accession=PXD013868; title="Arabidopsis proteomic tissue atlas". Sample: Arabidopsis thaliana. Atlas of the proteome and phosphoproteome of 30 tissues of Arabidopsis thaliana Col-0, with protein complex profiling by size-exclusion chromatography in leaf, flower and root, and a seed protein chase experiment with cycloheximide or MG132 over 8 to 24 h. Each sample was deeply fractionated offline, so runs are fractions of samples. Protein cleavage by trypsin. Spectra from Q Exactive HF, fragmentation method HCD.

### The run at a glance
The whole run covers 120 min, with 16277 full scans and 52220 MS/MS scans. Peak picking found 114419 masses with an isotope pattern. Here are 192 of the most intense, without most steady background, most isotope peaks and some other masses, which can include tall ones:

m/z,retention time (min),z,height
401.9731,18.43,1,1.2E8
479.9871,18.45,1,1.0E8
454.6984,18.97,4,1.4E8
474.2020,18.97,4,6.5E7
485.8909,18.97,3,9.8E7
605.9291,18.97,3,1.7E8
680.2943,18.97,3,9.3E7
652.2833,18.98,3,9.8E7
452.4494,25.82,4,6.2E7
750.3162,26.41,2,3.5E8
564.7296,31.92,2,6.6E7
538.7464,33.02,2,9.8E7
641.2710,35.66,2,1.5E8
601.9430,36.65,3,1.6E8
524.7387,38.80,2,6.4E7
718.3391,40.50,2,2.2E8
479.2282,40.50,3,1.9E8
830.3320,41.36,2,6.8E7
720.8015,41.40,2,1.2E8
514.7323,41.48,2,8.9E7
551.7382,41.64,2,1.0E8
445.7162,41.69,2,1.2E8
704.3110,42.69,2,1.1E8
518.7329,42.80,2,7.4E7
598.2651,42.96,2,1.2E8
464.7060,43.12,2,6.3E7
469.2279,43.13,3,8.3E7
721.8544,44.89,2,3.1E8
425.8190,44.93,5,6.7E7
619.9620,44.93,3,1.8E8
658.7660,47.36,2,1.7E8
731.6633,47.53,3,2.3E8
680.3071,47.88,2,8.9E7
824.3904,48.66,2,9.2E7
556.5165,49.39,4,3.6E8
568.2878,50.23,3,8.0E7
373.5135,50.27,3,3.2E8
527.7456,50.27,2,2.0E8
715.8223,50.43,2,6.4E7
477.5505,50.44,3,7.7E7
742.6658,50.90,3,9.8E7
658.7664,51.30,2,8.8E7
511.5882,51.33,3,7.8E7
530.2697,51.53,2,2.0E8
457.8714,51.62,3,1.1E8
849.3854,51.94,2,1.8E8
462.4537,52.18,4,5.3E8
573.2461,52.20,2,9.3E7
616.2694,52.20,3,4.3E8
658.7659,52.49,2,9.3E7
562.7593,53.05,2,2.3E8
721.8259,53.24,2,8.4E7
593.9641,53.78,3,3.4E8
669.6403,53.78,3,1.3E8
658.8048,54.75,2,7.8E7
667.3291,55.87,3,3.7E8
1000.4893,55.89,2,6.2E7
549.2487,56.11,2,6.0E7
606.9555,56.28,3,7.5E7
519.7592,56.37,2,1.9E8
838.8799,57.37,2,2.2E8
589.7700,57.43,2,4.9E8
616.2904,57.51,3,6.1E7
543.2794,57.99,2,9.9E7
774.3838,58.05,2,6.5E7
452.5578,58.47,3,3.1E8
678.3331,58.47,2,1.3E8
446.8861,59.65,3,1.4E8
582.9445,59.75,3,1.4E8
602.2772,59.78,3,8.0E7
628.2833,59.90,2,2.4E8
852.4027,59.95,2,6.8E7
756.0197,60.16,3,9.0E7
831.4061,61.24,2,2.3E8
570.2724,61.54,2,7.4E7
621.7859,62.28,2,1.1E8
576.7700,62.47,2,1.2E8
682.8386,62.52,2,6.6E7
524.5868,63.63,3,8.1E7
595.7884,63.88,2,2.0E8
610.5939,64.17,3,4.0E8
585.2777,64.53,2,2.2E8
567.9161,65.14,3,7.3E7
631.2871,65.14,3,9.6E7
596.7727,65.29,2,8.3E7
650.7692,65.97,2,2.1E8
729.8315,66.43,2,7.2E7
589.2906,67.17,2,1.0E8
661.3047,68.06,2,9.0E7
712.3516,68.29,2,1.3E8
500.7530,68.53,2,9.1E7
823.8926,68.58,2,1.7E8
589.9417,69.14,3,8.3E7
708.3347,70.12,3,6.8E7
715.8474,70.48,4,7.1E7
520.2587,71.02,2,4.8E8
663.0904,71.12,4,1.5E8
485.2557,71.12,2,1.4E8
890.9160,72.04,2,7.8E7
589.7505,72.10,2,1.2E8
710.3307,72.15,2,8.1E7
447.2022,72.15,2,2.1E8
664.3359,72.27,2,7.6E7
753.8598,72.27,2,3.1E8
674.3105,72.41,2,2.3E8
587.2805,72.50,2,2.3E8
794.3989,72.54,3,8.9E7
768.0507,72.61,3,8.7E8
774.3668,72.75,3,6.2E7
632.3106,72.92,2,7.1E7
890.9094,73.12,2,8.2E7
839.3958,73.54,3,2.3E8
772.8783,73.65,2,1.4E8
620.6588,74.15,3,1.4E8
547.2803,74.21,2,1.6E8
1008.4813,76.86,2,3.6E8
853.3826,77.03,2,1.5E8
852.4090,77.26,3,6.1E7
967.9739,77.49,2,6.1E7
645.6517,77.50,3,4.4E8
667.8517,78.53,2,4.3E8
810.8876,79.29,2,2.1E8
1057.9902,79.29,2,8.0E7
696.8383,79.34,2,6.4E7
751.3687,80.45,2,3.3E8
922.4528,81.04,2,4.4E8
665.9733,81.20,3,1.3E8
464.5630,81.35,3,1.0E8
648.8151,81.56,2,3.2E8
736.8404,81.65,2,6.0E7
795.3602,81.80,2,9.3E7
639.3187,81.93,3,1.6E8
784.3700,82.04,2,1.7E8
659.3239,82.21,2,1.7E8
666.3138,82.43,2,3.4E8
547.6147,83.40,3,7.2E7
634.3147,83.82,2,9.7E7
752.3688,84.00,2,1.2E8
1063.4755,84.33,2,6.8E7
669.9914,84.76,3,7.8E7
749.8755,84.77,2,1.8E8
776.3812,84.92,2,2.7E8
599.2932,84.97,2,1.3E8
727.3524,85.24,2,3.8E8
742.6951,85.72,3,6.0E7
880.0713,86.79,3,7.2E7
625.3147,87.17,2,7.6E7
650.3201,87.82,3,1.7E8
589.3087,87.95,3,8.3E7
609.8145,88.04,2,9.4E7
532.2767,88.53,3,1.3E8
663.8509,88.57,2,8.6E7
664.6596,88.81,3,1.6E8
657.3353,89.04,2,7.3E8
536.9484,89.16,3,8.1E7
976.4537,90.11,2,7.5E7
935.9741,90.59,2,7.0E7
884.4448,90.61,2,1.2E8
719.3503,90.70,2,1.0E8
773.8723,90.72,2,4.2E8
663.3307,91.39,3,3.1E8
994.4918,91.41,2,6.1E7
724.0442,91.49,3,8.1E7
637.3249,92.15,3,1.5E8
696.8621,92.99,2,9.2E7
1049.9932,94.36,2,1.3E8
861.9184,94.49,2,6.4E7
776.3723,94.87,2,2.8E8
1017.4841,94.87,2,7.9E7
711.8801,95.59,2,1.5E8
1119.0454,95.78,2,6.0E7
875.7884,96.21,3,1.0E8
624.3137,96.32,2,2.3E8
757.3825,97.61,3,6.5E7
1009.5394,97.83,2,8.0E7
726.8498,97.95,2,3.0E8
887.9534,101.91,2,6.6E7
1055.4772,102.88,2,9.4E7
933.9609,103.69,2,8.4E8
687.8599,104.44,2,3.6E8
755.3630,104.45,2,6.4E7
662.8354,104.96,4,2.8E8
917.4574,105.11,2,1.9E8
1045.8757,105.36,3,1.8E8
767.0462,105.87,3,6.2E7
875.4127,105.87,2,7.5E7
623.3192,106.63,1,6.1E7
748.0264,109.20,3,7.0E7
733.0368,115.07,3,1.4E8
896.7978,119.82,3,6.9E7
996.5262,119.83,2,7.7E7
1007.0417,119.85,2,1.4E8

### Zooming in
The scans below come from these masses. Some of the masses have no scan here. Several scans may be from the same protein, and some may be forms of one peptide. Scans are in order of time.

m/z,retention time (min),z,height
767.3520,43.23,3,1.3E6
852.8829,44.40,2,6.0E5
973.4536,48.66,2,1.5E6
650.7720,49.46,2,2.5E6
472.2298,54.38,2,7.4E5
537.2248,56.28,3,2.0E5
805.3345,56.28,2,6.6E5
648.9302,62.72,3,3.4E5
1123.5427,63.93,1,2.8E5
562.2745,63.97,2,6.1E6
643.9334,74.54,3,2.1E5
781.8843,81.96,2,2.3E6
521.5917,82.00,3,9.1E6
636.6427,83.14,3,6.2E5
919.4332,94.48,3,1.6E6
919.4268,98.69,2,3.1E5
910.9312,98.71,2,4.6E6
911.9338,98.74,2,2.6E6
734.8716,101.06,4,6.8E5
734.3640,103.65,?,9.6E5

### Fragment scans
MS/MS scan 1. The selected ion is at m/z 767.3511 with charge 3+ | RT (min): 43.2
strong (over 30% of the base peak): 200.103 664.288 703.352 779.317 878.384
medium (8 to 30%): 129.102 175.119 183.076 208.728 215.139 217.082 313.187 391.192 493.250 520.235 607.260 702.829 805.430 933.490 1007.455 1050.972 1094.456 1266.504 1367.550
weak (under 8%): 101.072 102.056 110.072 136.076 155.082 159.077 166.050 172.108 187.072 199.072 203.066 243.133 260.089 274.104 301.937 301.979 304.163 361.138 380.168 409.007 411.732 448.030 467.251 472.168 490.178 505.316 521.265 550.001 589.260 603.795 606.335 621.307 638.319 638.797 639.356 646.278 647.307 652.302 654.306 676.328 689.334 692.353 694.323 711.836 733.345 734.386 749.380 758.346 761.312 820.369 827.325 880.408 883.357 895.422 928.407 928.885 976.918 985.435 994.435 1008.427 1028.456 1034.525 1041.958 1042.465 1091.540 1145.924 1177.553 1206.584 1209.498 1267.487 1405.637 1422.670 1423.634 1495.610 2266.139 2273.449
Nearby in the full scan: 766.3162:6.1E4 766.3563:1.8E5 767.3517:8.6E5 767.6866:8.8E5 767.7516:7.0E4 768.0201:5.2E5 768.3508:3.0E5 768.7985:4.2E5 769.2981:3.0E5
Suggested sequence: AQLNQHIQTGDSEVDGSESER
Probability correct: 99%
Alternatives: n/a
Identified fragments: 101.07 (Q immonium), 102.06 (E immonium), 110.07 (H immonium), 159.08 (int. TG), 172.11 (a2), 175.12 (y1), 183.08 (b2-NH3), 199.07 (int. SE-H2O), 200.10 (b2), 203.07 (int. DS), 217.08 (int. SE), 260.09 (int. GDS), 274.10 (int. TGD), 304.16 (y2), 313.19 (b3), 380.17 (int. NQH), 391.19 (y3), 467.25 (b8++), 493.25 (int. LNQH), 520.24 (y4), 589.26 (y5-H2O), 603.80 (b11++), 607.26 (y5), 638.80 (b12-NH3++), 646.28 (y6-H2O), 647.31 (b12++), 664.29 (y6), 692.35 (b6), 702.83 (b13-H2O++), 711.84 (b13++), 761.31 (y7-H2O), 779.32 (y7), 805.43 (b7), 878.38 (y8), 928.41 (y17-H2O++), 933.49 (b8), 985.44 (y18-H2O++), 994.44 (y18++), 1041.96 (y19-H2O++), 1042.47 (y19-NH3++), 1050.97 (y19++), 1094.46 (y10), 1206.58 (b11), 1266.50 (y12), 1367.55 (y13), 1405.64 (b13-NH3), 1422.67 (b13), 1495.61 (y14)

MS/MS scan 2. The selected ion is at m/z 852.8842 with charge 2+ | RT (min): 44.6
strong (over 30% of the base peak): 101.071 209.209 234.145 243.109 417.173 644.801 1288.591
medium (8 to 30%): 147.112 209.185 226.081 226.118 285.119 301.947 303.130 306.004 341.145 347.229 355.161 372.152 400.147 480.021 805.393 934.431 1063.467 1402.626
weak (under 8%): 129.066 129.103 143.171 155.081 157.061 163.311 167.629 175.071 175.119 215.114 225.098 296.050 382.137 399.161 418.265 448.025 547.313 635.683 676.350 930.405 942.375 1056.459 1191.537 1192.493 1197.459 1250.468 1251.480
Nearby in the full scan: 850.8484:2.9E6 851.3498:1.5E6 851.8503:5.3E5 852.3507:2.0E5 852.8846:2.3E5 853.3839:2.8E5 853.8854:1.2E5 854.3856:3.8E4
Suggested sequence: SSQNPQEEEEEAISK
Probability correct: 99%
Alternatives: n/a
Identified fragments: 101.07 (Q immonium), 129.10 (y1-H2O), 147.11 (y1), 157.06 (b2-H2O), 175.07 (b2), 215.11 (int. QN-CO), 226.12 (int. PQ), 234.15 (y2), 243.11 (int. QN), 285.12 (b3-H2O), 303.13 (b3), 347.23 (y3), 355.16 (int. PQE), 399.16 (b4-H2O), 400.15 (b4-NH3), 417.17 (b4), 418.27 (y4), 547.31 (y5), 644.80 (y11++), 676.35 (y6), 805.39 (y7), 934.43 (y8), 1063.47 (y9), 1191.54 (y10), 1288.59 (y11), 1402.63 (y12)

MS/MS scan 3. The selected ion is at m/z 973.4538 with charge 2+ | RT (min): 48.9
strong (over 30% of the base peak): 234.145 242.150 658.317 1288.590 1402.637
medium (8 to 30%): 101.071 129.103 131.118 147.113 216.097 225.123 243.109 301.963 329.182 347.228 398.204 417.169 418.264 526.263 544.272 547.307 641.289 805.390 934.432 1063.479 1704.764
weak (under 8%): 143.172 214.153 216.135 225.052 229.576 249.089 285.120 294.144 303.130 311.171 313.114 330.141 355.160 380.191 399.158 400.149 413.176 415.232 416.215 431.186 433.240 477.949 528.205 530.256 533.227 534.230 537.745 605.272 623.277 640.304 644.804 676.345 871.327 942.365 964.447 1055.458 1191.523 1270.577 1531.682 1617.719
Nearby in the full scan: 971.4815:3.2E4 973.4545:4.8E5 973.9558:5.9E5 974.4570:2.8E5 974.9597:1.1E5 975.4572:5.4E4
Compared with scan 2, this peptide measures about 241.14 Da heavier. Recurring here: that scan's y6, y7, y8, y9, y10, y11, y11++ and y12. Shifted by that mass: that scan's b2 to 416.22 (b4 here), b3 to 544.27 (b5 here), b4 to 658.32 (b6 here).
Suggested sequence: LQSSQNPQEEEEEAISK
Probability correct: 99%
Alternatives: n/a
Identified fragments: 101.07 (Q immonium), 129.10 (y1-H2O), 147.11 (y1), 214.15 (a2), 216.10 (int. QS), 216.14 (y2-H2O), 225.12 (b2-NH3), 234.15 (y2), 242.15 (b2), 243.11 (int. QN), 285.12 (int. QSS-H2O), 303.13 (int. QSS), 311.17 (b3-H2O), 329.18 (b3), 330.14 (int. SQN), 347.23 (y3), 355.16 (int. PQE), 398.20 (b4-H2O), 416.22 (b4), 417.17 (int. SSQN), 418.26 (y4), 431.19 (int. QSSQ), 526.26 (b5-H2O), 544.27 (b5), 547.31 (y5), 640.30 (b6-H2O), 641.29 (b6-NH3), 644.80 (y11++), 658.32 (b6), 676.35 (y6), 805.39 (y7), 934.43 (y8), 964.45 (precursor-H2O++), 1063.48 (y9), 1191.52 (y10), 1288.59 (y11), 1402.64 (y12), 1617.72 (y14), 1704.76 (y15)

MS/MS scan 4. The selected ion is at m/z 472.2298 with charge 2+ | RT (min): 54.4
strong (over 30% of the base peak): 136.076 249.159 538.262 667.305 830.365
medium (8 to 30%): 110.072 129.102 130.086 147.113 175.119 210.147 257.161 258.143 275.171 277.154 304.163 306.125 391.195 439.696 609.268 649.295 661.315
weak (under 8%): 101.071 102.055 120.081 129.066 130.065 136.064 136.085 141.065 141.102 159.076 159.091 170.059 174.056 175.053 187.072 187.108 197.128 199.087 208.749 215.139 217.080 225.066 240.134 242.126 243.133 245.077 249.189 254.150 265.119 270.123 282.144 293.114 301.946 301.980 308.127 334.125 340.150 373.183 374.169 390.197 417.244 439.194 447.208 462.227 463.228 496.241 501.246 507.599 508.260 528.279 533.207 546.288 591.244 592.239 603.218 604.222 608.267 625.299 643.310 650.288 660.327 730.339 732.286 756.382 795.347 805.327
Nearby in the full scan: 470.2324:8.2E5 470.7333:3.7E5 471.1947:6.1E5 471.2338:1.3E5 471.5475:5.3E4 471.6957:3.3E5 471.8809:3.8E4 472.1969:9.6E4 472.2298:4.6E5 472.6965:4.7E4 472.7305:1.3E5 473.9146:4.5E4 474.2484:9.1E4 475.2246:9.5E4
Suggested sequence: LYEFSER
Probability correct: 99%
Alternatives: n/a
Identified fragments: 102.06 (E immonium), 120.08 (F immonium), 136.08 (Y immonium), 175.12 (y1), 217.08 (int. SE), 249.16 (a2), 265.12 (int. YE-CO), 277.15 (b2), 293.11 (int. YE), 304.16 (y2), 373.18 (y3-H2O), 374.17 (y3-NH3), 391.20 (y3), 463.23 (precursor-H2O++), 538.26 (y4), 649.30 (y5-H2O), 650.29 (y5-NH3), 667.31 (y5), 830.37 (y6)

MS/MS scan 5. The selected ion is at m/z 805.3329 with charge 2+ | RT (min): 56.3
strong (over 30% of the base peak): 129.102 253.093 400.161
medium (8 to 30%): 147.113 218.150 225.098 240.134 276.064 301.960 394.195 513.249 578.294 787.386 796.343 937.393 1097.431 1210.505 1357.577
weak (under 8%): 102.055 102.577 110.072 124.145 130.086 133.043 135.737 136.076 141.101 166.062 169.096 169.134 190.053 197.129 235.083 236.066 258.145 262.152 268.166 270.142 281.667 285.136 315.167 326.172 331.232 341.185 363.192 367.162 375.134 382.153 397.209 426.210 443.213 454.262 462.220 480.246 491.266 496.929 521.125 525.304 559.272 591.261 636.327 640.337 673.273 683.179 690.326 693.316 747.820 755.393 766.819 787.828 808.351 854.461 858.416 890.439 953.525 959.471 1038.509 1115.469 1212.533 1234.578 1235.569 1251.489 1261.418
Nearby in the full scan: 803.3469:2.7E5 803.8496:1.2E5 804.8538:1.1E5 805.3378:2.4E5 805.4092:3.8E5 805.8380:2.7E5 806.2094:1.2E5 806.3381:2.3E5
Suggested sequence: DHFLC(cam)EDDSC(cam)LAK
Probability correct: 99%
Alternatives: n/a
Identified fragments: 102.06 (E immonium), 110.07 (H immonium), 129.10 (y1-H2O), 130.09 (y1-NH3), 133.04 (C(cam) immonium), 147.11 (y1), 218.15 (y2), 225.10 (a2), 235.08 (b2-H2O), 253.09 (b2), 285.14 (int. HF), 331.23 (y3), 382.15 (b3-H2O), 400.16 (b3), 491.27 (y4), 513.25 (b4), 578.29 (y5), 673.27 (b5), 693.32 (y6), 747.82 (y12++), 808.35 (y7), 937.39 (y8), 1097.43 (y9), 1210.51 (y10), 1261.42 (b10-H2O), 1357.58 (y11)

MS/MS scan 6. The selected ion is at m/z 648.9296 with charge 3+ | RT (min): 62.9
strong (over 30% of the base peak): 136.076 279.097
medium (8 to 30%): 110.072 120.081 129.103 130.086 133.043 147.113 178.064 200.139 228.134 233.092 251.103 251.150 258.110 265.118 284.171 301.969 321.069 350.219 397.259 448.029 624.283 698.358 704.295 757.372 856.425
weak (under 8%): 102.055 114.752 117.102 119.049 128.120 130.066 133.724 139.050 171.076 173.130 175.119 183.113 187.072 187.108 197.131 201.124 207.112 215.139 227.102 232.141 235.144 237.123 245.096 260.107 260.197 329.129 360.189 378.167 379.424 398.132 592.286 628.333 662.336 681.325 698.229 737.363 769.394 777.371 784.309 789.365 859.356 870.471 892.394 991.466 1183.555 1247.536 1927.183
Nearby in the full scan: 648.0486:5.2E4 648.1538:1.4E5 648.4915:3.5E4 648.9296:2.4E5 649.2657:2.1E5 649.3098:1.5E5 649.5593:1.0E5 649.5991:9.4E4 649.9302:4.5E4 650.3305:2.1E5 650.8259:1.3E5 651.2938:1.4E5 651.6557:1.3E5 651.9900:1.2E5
Suggested sequence: YDVC(cam)C(cam)PM(ox)M(ox)SAWDLHK
Probability correct: 99%
Alternatives: n/a
Identified fragments: 110.07 (H immonium), 129.10 (y1-H2O), 130.09 (y1-NH3), 133.04 (C(cam) immonium), 136.08 (Y immonium), 147.11 (y1), 245.10 (int. PM(ox)), 251.10 (a2), 251.15 (int. LH), 260.11 (int. VC(cam)), 279.10 (b2), 284.17 (y2), 321.07 (int. C(cam)C(cam)), 378.17 (b3), 397.26 (y3), 624.28 (y10++), 681.33 (y5-NH3), 698.23 (b5), 698.36 (y5), 704.30 (y11++), 769.39 (y6), 784.31 (y12++), 856.43 (y7), 1183.56 (y10-CH4SO), 1247.54 (y10)

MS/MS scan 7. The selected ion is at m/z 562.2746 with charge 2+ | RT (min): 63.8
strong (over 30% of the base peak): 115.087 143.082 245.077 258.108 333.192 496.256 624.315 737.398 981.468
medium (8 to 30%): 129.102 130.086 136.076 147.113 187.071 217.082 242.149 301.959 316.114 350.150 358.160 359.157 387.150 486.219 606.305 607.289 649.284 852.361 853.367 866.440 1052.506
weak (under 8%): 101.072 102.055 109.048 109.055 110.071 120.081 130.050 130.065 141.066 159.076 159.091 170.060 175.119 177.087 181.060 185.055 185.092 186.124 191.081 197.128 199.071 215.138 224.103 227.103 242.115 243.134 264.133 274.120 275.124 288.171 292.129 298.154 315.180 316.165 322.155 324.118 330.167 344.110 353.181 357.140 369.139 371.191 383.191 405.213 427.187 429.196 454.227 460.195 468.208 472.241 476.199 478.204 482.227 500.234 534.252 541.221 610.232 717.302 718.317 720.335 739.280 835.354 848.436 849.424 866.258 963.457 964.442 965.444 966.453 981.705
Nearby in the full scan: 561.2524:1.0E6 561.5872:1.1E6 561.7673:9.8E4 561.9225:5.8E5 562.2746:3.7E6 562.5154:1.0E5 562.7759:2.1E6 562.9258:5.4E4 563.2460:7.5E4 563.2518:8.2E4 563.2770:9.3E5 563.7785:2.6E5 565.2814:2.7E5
Suggested sequence: AADEIQYWK
Probability correct: 99%
Alternatives: n/a
Identified fragments: 101.07 (Q immonium), 102.06 (E immonium), 115.09 (a2), 129.10 (y1-H2O), 130.09 (y1-NH3), 136.08 (Y immonium), 143.08 (b2), 147.11 (y1), 159.08 (int. AD-CO), 159.09 (W immonium), 187.07 (int. AD), 215.14 (int. EI-CO), 217.08 (int. DE-CO), 242.15 (int. IQ), 243.13 (int. EI), 245.08 (int. DE), 258.11 (b3), 264.13 (int. QY-CO), 292.13 (int. QY), 315.18 (y2-H2O), 316.11 (int. ADE), 316.17 (y2-NH3), 322.16 (int. YW-CO), 333.19 (y2), 350.15 (int. YW), 353.18 (int. EIQ-H2O), 358.16 (int. DEI), 359.16 (a4), 369.14 (b4-H2O), 371.19 (int. EIQ), 387.15 (b4), 405.21 (int. IQY), 429.20 (int. ADEI), 472.24 (a5), 482.23 (b5-H2O), 486.22 (int. DEIQ), 496.26 (y3), 500.23 (b5), 534.25 (int. EIQY), 606.31 (y4-H2O), 607.29 (y4-NH3), 624.32 (y4), 737.40 (y5), 848.44 (y6-H2O), 866.44 (y6), 963.46 (y7-H2O), 964.44 (y7-NH3), 981.47 (y7), 1052.51 (y8)
Further peaks fit a co-eluting peptide: HHDGYELLPSGPSDSA (3+, m/z 561.25): 177.09 (y2), 275.12 (b2), 476.20 (y5), 610.23 (b5), 717.30 (y8), 739.28 (b6), 852.36 (b7), 965.44 (b8)

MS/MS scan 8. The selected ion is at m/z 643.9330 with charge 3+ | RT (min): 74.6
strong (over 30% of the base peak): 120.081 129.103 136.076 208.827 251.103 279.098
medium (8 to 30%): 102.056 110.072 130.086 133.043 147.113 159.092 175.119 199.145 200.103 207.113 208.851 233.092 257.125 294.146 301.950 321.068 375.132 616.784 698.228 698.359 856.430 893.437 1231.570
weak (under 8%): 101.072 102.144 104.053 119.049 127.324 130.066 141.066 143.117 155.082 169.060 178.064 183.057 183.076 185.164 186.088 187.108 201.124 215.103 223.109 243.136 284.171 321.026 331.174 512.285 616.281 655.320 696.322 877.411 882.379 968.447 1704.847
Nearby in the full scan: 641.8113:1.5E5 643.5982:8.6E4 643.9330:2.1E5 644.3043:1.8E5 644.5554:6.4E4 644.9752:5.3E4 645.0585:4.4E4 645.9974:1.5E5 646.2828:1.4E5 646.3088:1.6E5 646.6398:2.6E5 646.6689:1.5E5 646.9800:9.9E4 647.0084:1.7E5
Suggested sequence: YDVC(cam)C(cam)PMM(ox)SAWDLHK via the M+1 peak
Probability correct: 60%
Alternatives: YDVC(cam)C(cam)PM(ox)MSAWDLHK via the M+1 peak (prob. 35%)
The site of the modification is ambiguous.
Identified fragments (best match): 104.05 (M immonium), 110.07 (H immonium), 129.10 (y1-H2O), 130.09 (y1-NH3), 133.04 (C(cam) immonium), 136.08 (Y immonium), 147.11 (y1), 159.09 (W immonium), 187.11 (int. DV-CO), 215.10 (int. DV), 251.10 (a2), 279.10 (b2), 284.17 (y2), 321.07 (int. C(cam)C(cam)), 375.13 (int. DVC(cam)), 512.29 (y4), 616.28 (y10++), 616.78 (y10++ 13C), 698.23 (b5), 698.36 (y5), 856.43 (y7), 1231.57 (y10)

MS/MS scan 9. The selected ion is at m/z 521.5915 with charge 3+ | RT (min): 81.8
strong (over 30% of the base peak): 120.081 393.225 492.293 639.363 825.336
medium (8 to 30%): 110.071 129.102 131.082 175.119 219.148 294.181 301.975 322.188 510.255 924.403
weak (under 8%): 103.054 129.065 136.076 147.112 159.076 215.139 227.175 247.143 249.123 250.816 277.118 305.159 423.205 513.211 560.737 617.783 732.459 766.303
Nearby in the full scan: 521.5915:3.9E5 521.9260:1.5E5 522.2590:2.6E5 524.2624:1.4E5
Suggested sequence: SALGHDEDVFVAFR
Probability correct: 99%
Alternatives: n/a
Identified fragments: 110.07 (H immonium), 120.08 (F immonium), 131.08 (a2), 159.08 (b2), 175.12 (y1), 219.15 (int. VF-CO), 247.14 (int. VF), 305.16 (y2-NH3), 322.19 (y2), 393.23 (y3), 492.29 (y4), 639.36 (y5), 825.34 (b8), 924.40 (b9)

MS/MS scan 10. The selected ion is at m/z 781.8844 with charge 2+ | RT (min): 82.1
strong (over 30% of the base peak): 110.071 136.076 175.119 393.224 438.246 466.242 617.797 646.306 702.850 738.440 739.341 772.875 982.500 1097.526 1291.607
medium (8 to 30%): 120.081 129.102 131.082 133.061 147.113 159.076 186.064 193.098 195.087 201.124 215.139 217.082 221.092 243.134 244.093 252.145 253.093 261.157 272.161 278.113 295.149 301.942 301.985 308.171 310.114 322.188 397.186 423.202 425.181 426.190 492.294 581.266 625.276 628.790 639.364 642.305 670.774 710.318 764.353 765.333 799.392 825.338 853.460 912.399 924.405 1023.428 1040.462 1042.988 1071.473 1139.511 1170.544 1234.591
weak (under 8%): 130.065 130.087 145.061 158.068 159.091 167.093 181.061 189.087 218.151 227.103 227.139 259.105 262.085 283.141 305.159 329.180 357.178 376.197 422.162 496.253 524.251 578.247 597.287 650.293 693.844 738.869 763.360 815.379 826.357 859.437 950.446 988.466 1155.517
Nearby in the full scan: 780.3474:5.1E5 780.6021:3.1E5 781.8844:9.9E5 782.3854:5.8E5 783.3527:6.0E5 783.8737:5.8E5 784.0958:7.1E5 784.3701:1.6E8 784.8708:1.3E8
Same neutral mass as scan 9, at another charge and at about the same time. The peaks in common include scan 9's b2, b8, b9, y1, y2, y3, y4 and y5.
Suggested sequence: SALGHDEDVFVAFR
Probability correct: 99%
Alternatives: n/a
Identified fragments: 110.07 (H immonium), 120.08 (F immonium), 131.08 (a2), 159.08 (b2), 167.09 (int. GH-CO), 175.12 (y1), 195.09 (int. GH), 253.09 (int. HD), 272.16 (b3), 305.16 (y2-NH3), 308.17 (int. LGH), 310.11 (int. GHD), 322.19 (y2), 329.18 (b4), 376.20 (y3-NH3), 393.22 (y3), 423.20 (int. LGHD), 438.25 (a5), 466.24 (b5), 492.29 (y4), 581.27 (b6), 617.80 (y10++), 639.36 (y5), 646.31 (y11++), 693.84 (y12-H2O++), 702.85 (y12++), 710.32 (b7), 738.44 (y6), 772.88 (precursor-H2O++), 825.34 (b8), 853.46 (y7), 924.41 (b9), 982.50 (y8), 1071.47 (b10), 1097.53 (y9), 1170.54 (b11), 1234.59 (y10), 1291.61 (y11)

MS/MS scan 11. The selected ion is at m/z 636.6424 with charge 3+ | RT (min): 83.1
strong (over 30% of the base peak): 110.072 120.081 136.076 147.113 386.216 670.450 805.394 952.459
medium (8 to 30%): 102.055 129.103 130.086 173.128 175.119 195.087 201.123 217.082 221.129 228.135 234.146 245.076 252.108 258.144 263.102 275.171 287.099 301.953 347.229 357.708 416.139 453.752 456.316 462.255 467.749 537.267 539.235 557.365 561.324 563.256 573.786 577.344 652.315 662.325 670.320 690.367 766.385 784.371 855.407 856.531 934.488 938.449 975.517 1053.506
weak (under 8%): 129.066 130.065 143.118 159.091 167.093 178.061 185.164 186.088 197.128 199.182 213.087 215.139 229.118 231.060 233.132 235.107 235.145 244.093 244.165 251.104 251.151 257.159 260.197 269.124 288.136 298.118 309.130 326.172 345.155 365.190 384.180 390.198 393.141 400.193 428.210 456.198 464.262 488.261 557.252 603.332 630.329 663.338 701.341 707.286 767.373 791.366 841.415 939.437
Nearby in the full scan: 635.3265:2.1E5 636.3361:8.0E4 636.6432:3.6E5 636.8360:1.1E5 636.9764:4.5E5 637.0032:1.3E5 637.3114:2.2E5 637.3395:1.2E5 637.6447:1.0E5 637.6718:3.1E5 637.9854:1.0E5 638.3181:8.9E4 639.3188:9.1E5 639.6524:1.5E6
Suggested sequence: GHNFTLNATFDEVDLSK
Probability correct: 99%
Alternatives: n/a
Identified fragments: 102.06 (E immonium), 110.07 (H immonium), 120.08 (F immonium), 129.10 (y1-H2O), 130.09 (y1-NH3), 147.11 (y1), 167.09 (a2), 173.13 (int. LS-CO), 186.09 (int. NA), 195.09 (b2), 197.13 (int. TL-H2O), 201.12 (int. LS), 215.14 (int. TL), 217.08 (int. DE-CO), 228.14 (int. LN), 229.12 (int. EV), 234.15 (y2), 235.11 (int. FD-CO), 245.08 (int. DE), 252.11 (int. HN), 263.10 (int. FD), 309.13 (b3), 347.23 (y3), 384.18 (b7-NH3++), 428.21 (b8++), 456.20 (b4), 462.26 (y4), 539.24 (b5-H2O), 557.25 (b5), 561.32 (y5), 652.32 (b6-H2O), 690.37 (y6), 784.37 (b7), 805.39 (y7), 855.41 (b8), 938.45 (b9-H2O), 939.44 (b9-NH3), 952.46 (y8), 1053.51 (y9)

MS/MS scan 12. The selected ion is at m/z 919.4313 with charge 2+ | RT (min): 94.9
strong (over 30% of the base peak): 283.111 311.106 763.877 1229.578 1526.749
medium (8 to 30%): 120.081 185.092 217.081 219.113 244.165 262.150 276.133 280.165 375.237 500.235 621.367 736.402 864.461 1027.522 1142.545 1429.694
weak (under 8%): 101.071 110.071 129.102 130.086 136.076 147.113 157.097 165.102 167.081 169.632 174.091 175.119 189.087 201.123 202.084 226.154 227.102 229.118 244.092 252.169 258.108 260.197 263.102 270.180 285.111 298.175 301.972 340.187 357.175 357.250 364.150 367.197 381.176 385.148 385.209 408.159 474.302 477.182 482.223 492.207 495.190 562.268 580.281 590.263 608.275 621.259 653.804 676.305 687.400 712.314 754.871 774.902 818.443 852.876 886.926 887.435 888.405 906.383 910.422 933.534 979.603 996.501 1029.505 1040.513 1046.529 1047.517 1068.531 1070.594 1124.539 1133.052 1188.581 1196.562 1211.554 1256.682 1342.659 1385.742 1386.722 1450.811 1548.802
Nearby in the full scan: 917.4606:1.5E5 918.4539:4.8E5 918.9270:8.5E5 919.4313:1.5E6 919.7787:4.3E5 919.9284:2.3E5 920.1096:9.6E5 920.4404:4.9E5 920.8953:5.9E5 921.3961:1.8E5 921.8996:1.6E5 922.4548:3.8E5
Suggested sequence: M(ox)YPSISDYQDFVLSR via the M+1 peak
Probability correct: 99%
Alternatives: n/a
Identified fragments: 101.07 (Q immonium), 120.08 (F immonium), 136.08 (Y immonium), 157.10 (int. PS-CO), 167.08 (int. PS-H2O), 175.12 (y1), 185.09 (int. PS), 201.12 (int. SI), 244.09 (int. QD), 262.15 (y2), 263.10 (int. DF), 280.17 (int. PSI-H2O), 283.11 (a2), 298.18 (int. PSI), 311.11 (b2), 375.24 (y3), 385.21 (int. PSIS), 408.16 (b3), 474.30 (y4), 477.18 (b4-H2O), 495.19 (b4), 500.24 (int. PSISD), 580.28 (a5), 590.26 (b5-H2O), 608.28 (b5), 621.37 (y5), 736.40 (y6), 754.87 (y13-H2O++), 763.88 (y13++), 864.46 (y7), 886.93 (precursor-CH4SO++), 887.44 (precursor-CH4SO++ 13C), 910.42 (precursor-NH3++), 1027.52 (y8), 1124.54 (y9-H2O), 1142.55 (y9), 1229.58 (y10), 1342.66 (y11), 1429.69 (y12), 1526.75 (y13)

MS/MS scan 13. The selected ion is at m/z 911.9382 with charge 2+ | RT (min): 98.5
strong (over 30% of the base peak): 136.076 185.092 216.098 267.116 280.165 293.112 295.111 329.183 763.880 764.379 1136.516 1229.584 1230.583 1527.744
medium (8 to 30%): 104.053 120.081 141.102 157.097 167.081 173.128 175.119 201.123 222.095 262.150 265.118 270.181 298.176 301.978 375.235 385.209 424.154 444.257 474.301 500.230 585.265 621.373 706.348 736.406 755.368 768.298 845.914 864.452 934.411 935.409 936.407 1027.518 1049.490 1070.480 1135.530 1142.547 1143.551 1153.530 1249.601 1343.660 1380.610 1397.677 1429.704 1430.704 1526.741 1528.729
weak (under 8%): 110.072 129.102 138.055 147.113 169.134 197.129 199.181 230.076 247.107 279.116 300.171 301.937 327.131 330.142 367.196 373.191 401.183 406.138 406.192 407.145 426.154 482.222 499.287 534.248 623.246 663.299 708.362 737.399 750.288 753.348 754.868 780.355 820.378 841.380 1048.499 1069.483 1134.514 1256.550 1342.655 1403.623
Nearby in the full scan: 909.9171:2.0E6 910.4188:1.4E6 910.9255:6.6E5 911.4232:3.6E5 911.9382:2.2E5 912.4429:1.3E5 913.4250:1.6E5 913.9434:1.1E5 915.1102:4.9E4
Suggested sequence: MYPSISDYQDFVLSR via the M+2 peak
Probability correct: 99%
Alternatives: n/a
Identified fragments: 104.05 (M immonium), 120.08 (F immonium), 136.08 (Y immonium), 175.12 (y1), 262.15 (y2), 267.12 (a2), 280.17 (int. PSI-H2O), 295.11 (b2), 298.18 (int. PSI), 375.24 (y3), 385.21 (int. PSIS), 474.30 (y4), 621.37 (y5), 663.30 (int. PSISDY), 706.35 (y12-H2O++), 736.41 (y6), 754.87 (y13-H2O++), 755.37 (y13-NH3++), 763.88 (y13++), 764.38 (y13++ 13C), 864.45 (y7), 1027.52 (y8), 1142.55 (y9), 1143.55 (y9 13C), 1229.58 (y10), 1230.58 (y10 13C), 1342.66 (y11), 1343.66 (y11 13C), 1429.70 (y12), 1430.70 (y12 13C), 1526.74 (y13), 1527.74 (y13 13C)

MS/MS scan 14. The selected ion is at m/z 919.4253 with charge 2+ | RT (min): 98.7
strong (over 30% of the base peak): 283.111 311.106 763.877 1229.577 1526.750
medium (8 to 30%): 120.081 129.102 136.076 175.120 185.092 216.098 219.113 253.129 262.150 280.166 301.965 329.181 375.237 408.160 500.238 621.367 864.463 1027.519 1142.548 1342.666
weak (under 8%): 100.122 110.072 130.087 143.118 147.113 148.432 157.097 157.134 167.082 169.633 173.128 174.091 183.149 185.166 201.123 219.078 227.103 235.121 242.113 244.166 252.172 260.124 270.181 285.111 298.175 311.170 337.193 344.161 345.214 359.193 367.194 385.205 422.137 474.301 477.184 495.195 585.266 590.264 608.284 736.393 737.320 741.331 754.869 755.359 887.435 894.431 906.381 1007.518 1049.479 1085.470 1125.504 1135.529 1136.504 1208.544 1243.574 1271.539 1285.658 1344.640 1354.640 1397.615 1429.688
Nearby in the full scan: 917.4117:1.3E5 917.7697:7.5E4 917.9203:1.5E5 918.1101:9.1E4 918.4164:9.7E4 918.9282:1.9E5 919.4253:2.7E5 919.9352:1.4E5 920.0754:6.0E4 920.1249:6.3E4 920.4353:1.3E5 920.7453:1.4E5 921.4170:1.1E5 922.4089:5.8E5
Suggested sequence: M(ox)YPSISDYQDFVLSR via the M+1 peak
Probability correct: 99%
Alternatives: n/a
Identified fragments: 120.08 (F immonium), 136.08 (Y immonium), 157.10 (int. PS-CO), 167.08 (int. PS-H2O), 173.13 (int. SI-CO), 175.12 (y1), 185.09 (int. PS), 201.12 (int. SI), 262.15 (y2), 280.17 (int. PSI-H2O), 283.11 (a2), 298.18 (int. PSI), 311.11 (b2), 344.16 (b3-CH4SO), 375.24 (y3), 408.16 (b3), 474.30 (y4), 477.18 (b4-H2O), 495.20 (b4), 500.24 (int. PSISD), 590.26 (b5-H2O), 608.28 (b5), 621.37 (y5), 736.39 (y6), 754.87 (y13-H2O++), 755.36 (y13-NH3++), 763.88 (y13++), 864.46 (y7), 1027.52 (y8), 1125.50 (y9-NH3), 1142.55 (y9), 1229.58 (y10), 1342.67 (y11), 1429.69 (y12), 1526.75 (y13)

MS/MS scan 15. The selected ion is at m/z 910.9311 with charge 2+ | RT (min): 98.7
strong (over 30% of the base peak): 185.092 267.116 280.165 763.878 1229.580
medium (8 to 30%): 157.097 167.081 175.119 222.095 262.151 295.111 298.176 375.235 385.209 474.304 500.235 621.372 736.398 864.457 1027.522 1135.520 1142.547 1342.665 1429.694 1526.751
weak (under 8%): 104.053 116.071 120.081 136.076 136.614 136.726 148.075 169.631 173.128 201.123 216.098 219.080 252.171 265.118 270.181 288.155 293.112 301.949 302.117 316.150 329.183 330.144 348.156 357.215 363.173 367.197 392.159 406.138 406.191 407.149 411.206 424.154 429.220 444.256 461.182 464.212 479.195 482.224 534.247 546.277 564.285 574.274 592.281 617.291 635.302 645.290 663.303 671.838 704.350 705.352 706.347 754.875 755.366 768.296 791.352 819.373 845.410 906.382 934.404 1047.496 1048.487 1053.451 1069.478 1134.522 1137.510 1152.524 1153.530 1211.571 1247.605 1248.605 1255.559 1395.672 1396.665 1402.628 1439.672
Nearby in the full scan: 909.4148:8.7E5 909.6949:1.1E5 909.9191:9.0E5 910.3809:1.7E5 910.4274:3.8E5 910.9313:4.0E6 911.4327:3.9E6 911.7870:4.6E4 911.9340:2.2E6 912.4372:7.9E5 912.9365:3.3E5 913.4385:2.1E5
Suggested sequence: MYPSISDYQDFVLSR
Probability correct: 99%
Alternatives: n/a
Identified fragments: 104.05 (M immonium), 120.08 (F immonium), 136.08 (Y immonium), 157.10 (int. PS-CO), 167.08 (int. PS-H2O), 173.13 (int. SI-CO), 175.12 (y1), 185.09 (int. PS), 201.12 (int. SI), 262.15 (y2), 267.12 (a2), 280.17 (int. PSI-H2O), 288.16 (int. SIS), 295.11 (b2), 298.18 (int. PSI), 316.15 (int. ISD), 330.14 (int. YPS-H2O), 348.16 (int. YPS), 375.24 (y3), 385.21 (int. PSIS), 461.18 (b4-H2O), 474.30 (y4), 479.20 (b4), 500.24 (int. PSISD), 564.29 (a5), 574.27 (b5-H2O), 592.28 (b5), 621.37 (y5), 663.30 (int. PSISDY), 671.84 (y11++), 706.35 (y12-H2O++), 736.40 (y6), 754.88 (y13-H2O++), 755.37 (y13-NH3++), 763.88 (y13++), 845.41 (y14++), 864.46 (y7), 1027.52 (y8), 1142.55 (y9), 1211.57 (y10-H2O), 1229.58 (y10), 1342.67 (y11), 1429.69 (y12), 1526.75 (y13)
Further peaks fit a co-eluting peptide: EYMFLSIDDAVQAC(cam)R (2+, m/z 909.41): 293.11 (b2), 424.15 (b3), 534.25 (y4), 704.35 (y6), 819.37 (y7), 934.40 (y8), 1047.50 (y9), 1134.52 (y10), 1247.61 (y11)

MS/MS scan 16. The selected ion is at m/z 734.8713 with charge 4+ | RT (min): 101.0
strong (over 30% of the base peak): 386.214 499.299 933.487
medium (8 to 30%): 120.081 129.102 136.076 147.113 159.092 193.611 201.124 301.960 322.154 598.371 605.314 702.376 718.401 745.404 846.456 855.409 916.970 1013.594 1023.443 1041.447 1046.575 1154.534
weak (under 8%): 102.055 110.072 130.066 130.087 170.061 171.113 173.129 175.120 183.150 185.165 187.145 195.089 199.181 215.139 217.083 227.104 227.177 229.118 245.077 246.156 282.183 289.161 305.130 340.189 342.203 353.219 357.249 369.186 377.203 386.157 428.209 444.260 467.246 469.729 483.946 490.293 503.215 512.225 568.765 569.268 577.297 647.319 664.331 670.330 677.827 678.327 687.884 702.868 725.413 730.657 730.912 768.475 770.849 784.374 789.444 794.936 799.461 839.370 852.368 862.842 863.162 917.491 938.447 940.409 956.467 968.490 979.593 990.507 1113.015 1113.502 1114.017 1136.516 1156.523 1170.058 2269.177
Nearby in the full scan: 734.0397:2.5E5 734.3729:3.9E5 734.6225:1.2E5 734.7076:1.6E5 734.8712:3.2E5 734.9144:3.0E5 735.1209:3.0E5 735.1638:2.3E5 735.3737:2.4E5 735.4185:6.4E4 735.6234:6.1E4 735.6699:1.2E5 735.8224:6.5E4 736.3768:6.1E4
Suggested sequence: GHNFTLNATFDEVDLSKYDGLVIPGGR via the M+1 peak
Probability correct: 99%
Alternatives: n/a
Identified fragments: 102.06 (E immonium), 110.07 (H immonium), 120.08 (F immonium), 136.08 (Y immonium), 175.12 (y1), 193.61 (y4++), 195.09 (b2), 289.16 (y3), 369.19 (y4-NH3), 386.21 (y4), 428.21 (b8++), 469.73 (b9-H2O++), 499.30 (y5), 598.37 (y6), 670.33 (b6), 687.88 (y13++), 745.40 (y14++), 768.48 (y8), 784.37 (b7), 794.94 (y15++), 855.41 (b8), 916.97 (y17++), 938.45 (b9-H2O), 956.47 (b9), 990.51 (y18++), 1046.58 (y10), 1113.02 (b20++)

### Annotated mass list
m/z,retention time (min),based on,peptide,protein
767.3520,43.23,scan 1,AQLNQHIQTGDSEVDGSESER,RING-type E3 ubiquitin transferase (A0A178VL83)
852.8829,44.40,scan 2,SSQNPQEEEEEAISK,RING-type E3 ubiquitin transferase (A0A178VL83)
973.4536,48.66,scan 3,LQSSQNPQEEEEEAISK,RING-type E3 ubiquitin transferase (A0A178VL83)
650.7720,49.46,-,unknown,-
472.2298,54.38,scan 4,LYEFSER,hypothetical protein (A0A7G2EF98)
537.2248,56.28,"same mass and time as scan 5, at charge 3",DHFLC(cam)EDDSC(cam)LAK,RING-type E3 ubiquitin transferase (A0A178VL83)
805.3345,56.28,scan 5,DHFLC(cam)EDDSC(cam)LAK,RING-type E3 ubiquitin transferase (A0A178VL83)
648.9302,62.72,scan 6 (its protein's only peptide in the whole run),YDVC(cam)C(cam)PM(ox)M(ox)SAWDLHK,PIP (rests on one peptide)
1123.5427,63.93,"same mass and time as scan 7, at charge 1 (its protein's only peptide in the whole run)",AADEIQYWK,KPR (or a close relative) (rests on one peptide)
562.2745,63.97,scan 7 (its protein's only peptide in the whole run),AADEIQYWK,KPR (or a close relative) (rests on one peptide)
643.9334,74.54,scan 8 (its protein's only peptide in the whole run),YDVC(cam)C(cam)PMM(ox)SAWDLHK via the M+1 peak (site uncertain),PIP (rests on one peptide)
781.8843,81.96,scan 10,SALGHDEDVFVAFR,RING-type E3 ubiquitin transferase (A0A178VL83)
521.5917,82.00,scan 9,SALGHDEDVFVAFR,RING-type E3 ubiquitin transferase (A0A178VL83)
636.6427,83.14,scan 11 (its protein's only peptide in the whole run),GHNFTLNATFDEVDLSK,DJ1D (rests on one peptide)
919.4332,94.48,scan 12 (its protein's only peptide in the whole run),M(ox)YPSISDYQDFVLSR via the M+1 peak,At1g58430 (rests on one peptide)
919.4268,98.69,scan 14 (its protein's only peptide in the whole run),M(ox)YPSISDYQDFVLSR via the M+1 peak,At1g58430 (rests on one peptide)
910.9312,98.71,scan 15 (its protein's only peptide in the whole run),MYPSISDYQDFVLSR,At1g58430 (rests on one peptide)
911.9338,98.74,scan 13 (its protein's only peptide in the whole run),MYPSISDYQDFVLSR via the M+2 peak,At1g58430 (rests on one peptide)
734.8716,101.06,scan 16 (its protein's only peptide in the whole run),GHNFTLNATFDEVDLSKYDGLVIPGGR via the M+1 peak,DJ1D (rests on one peptide)
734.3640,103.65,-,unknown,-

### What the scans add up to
- Scans 1, 2, 3, 5, 9 and 10: 5 peptides of RING-type E3 ubiquitin transferase (AXX17_At3g56530, A0A178VL83). These scans cover residues 171-191, 251-263, 586-599 and 705-721 of its 812 residues.
- Scans 11 and 16: 2 peptides of Protein DJ-1 homolog D (DJ1D, Q9M8R4). These scans cover residues 65-91 of its 388 residues.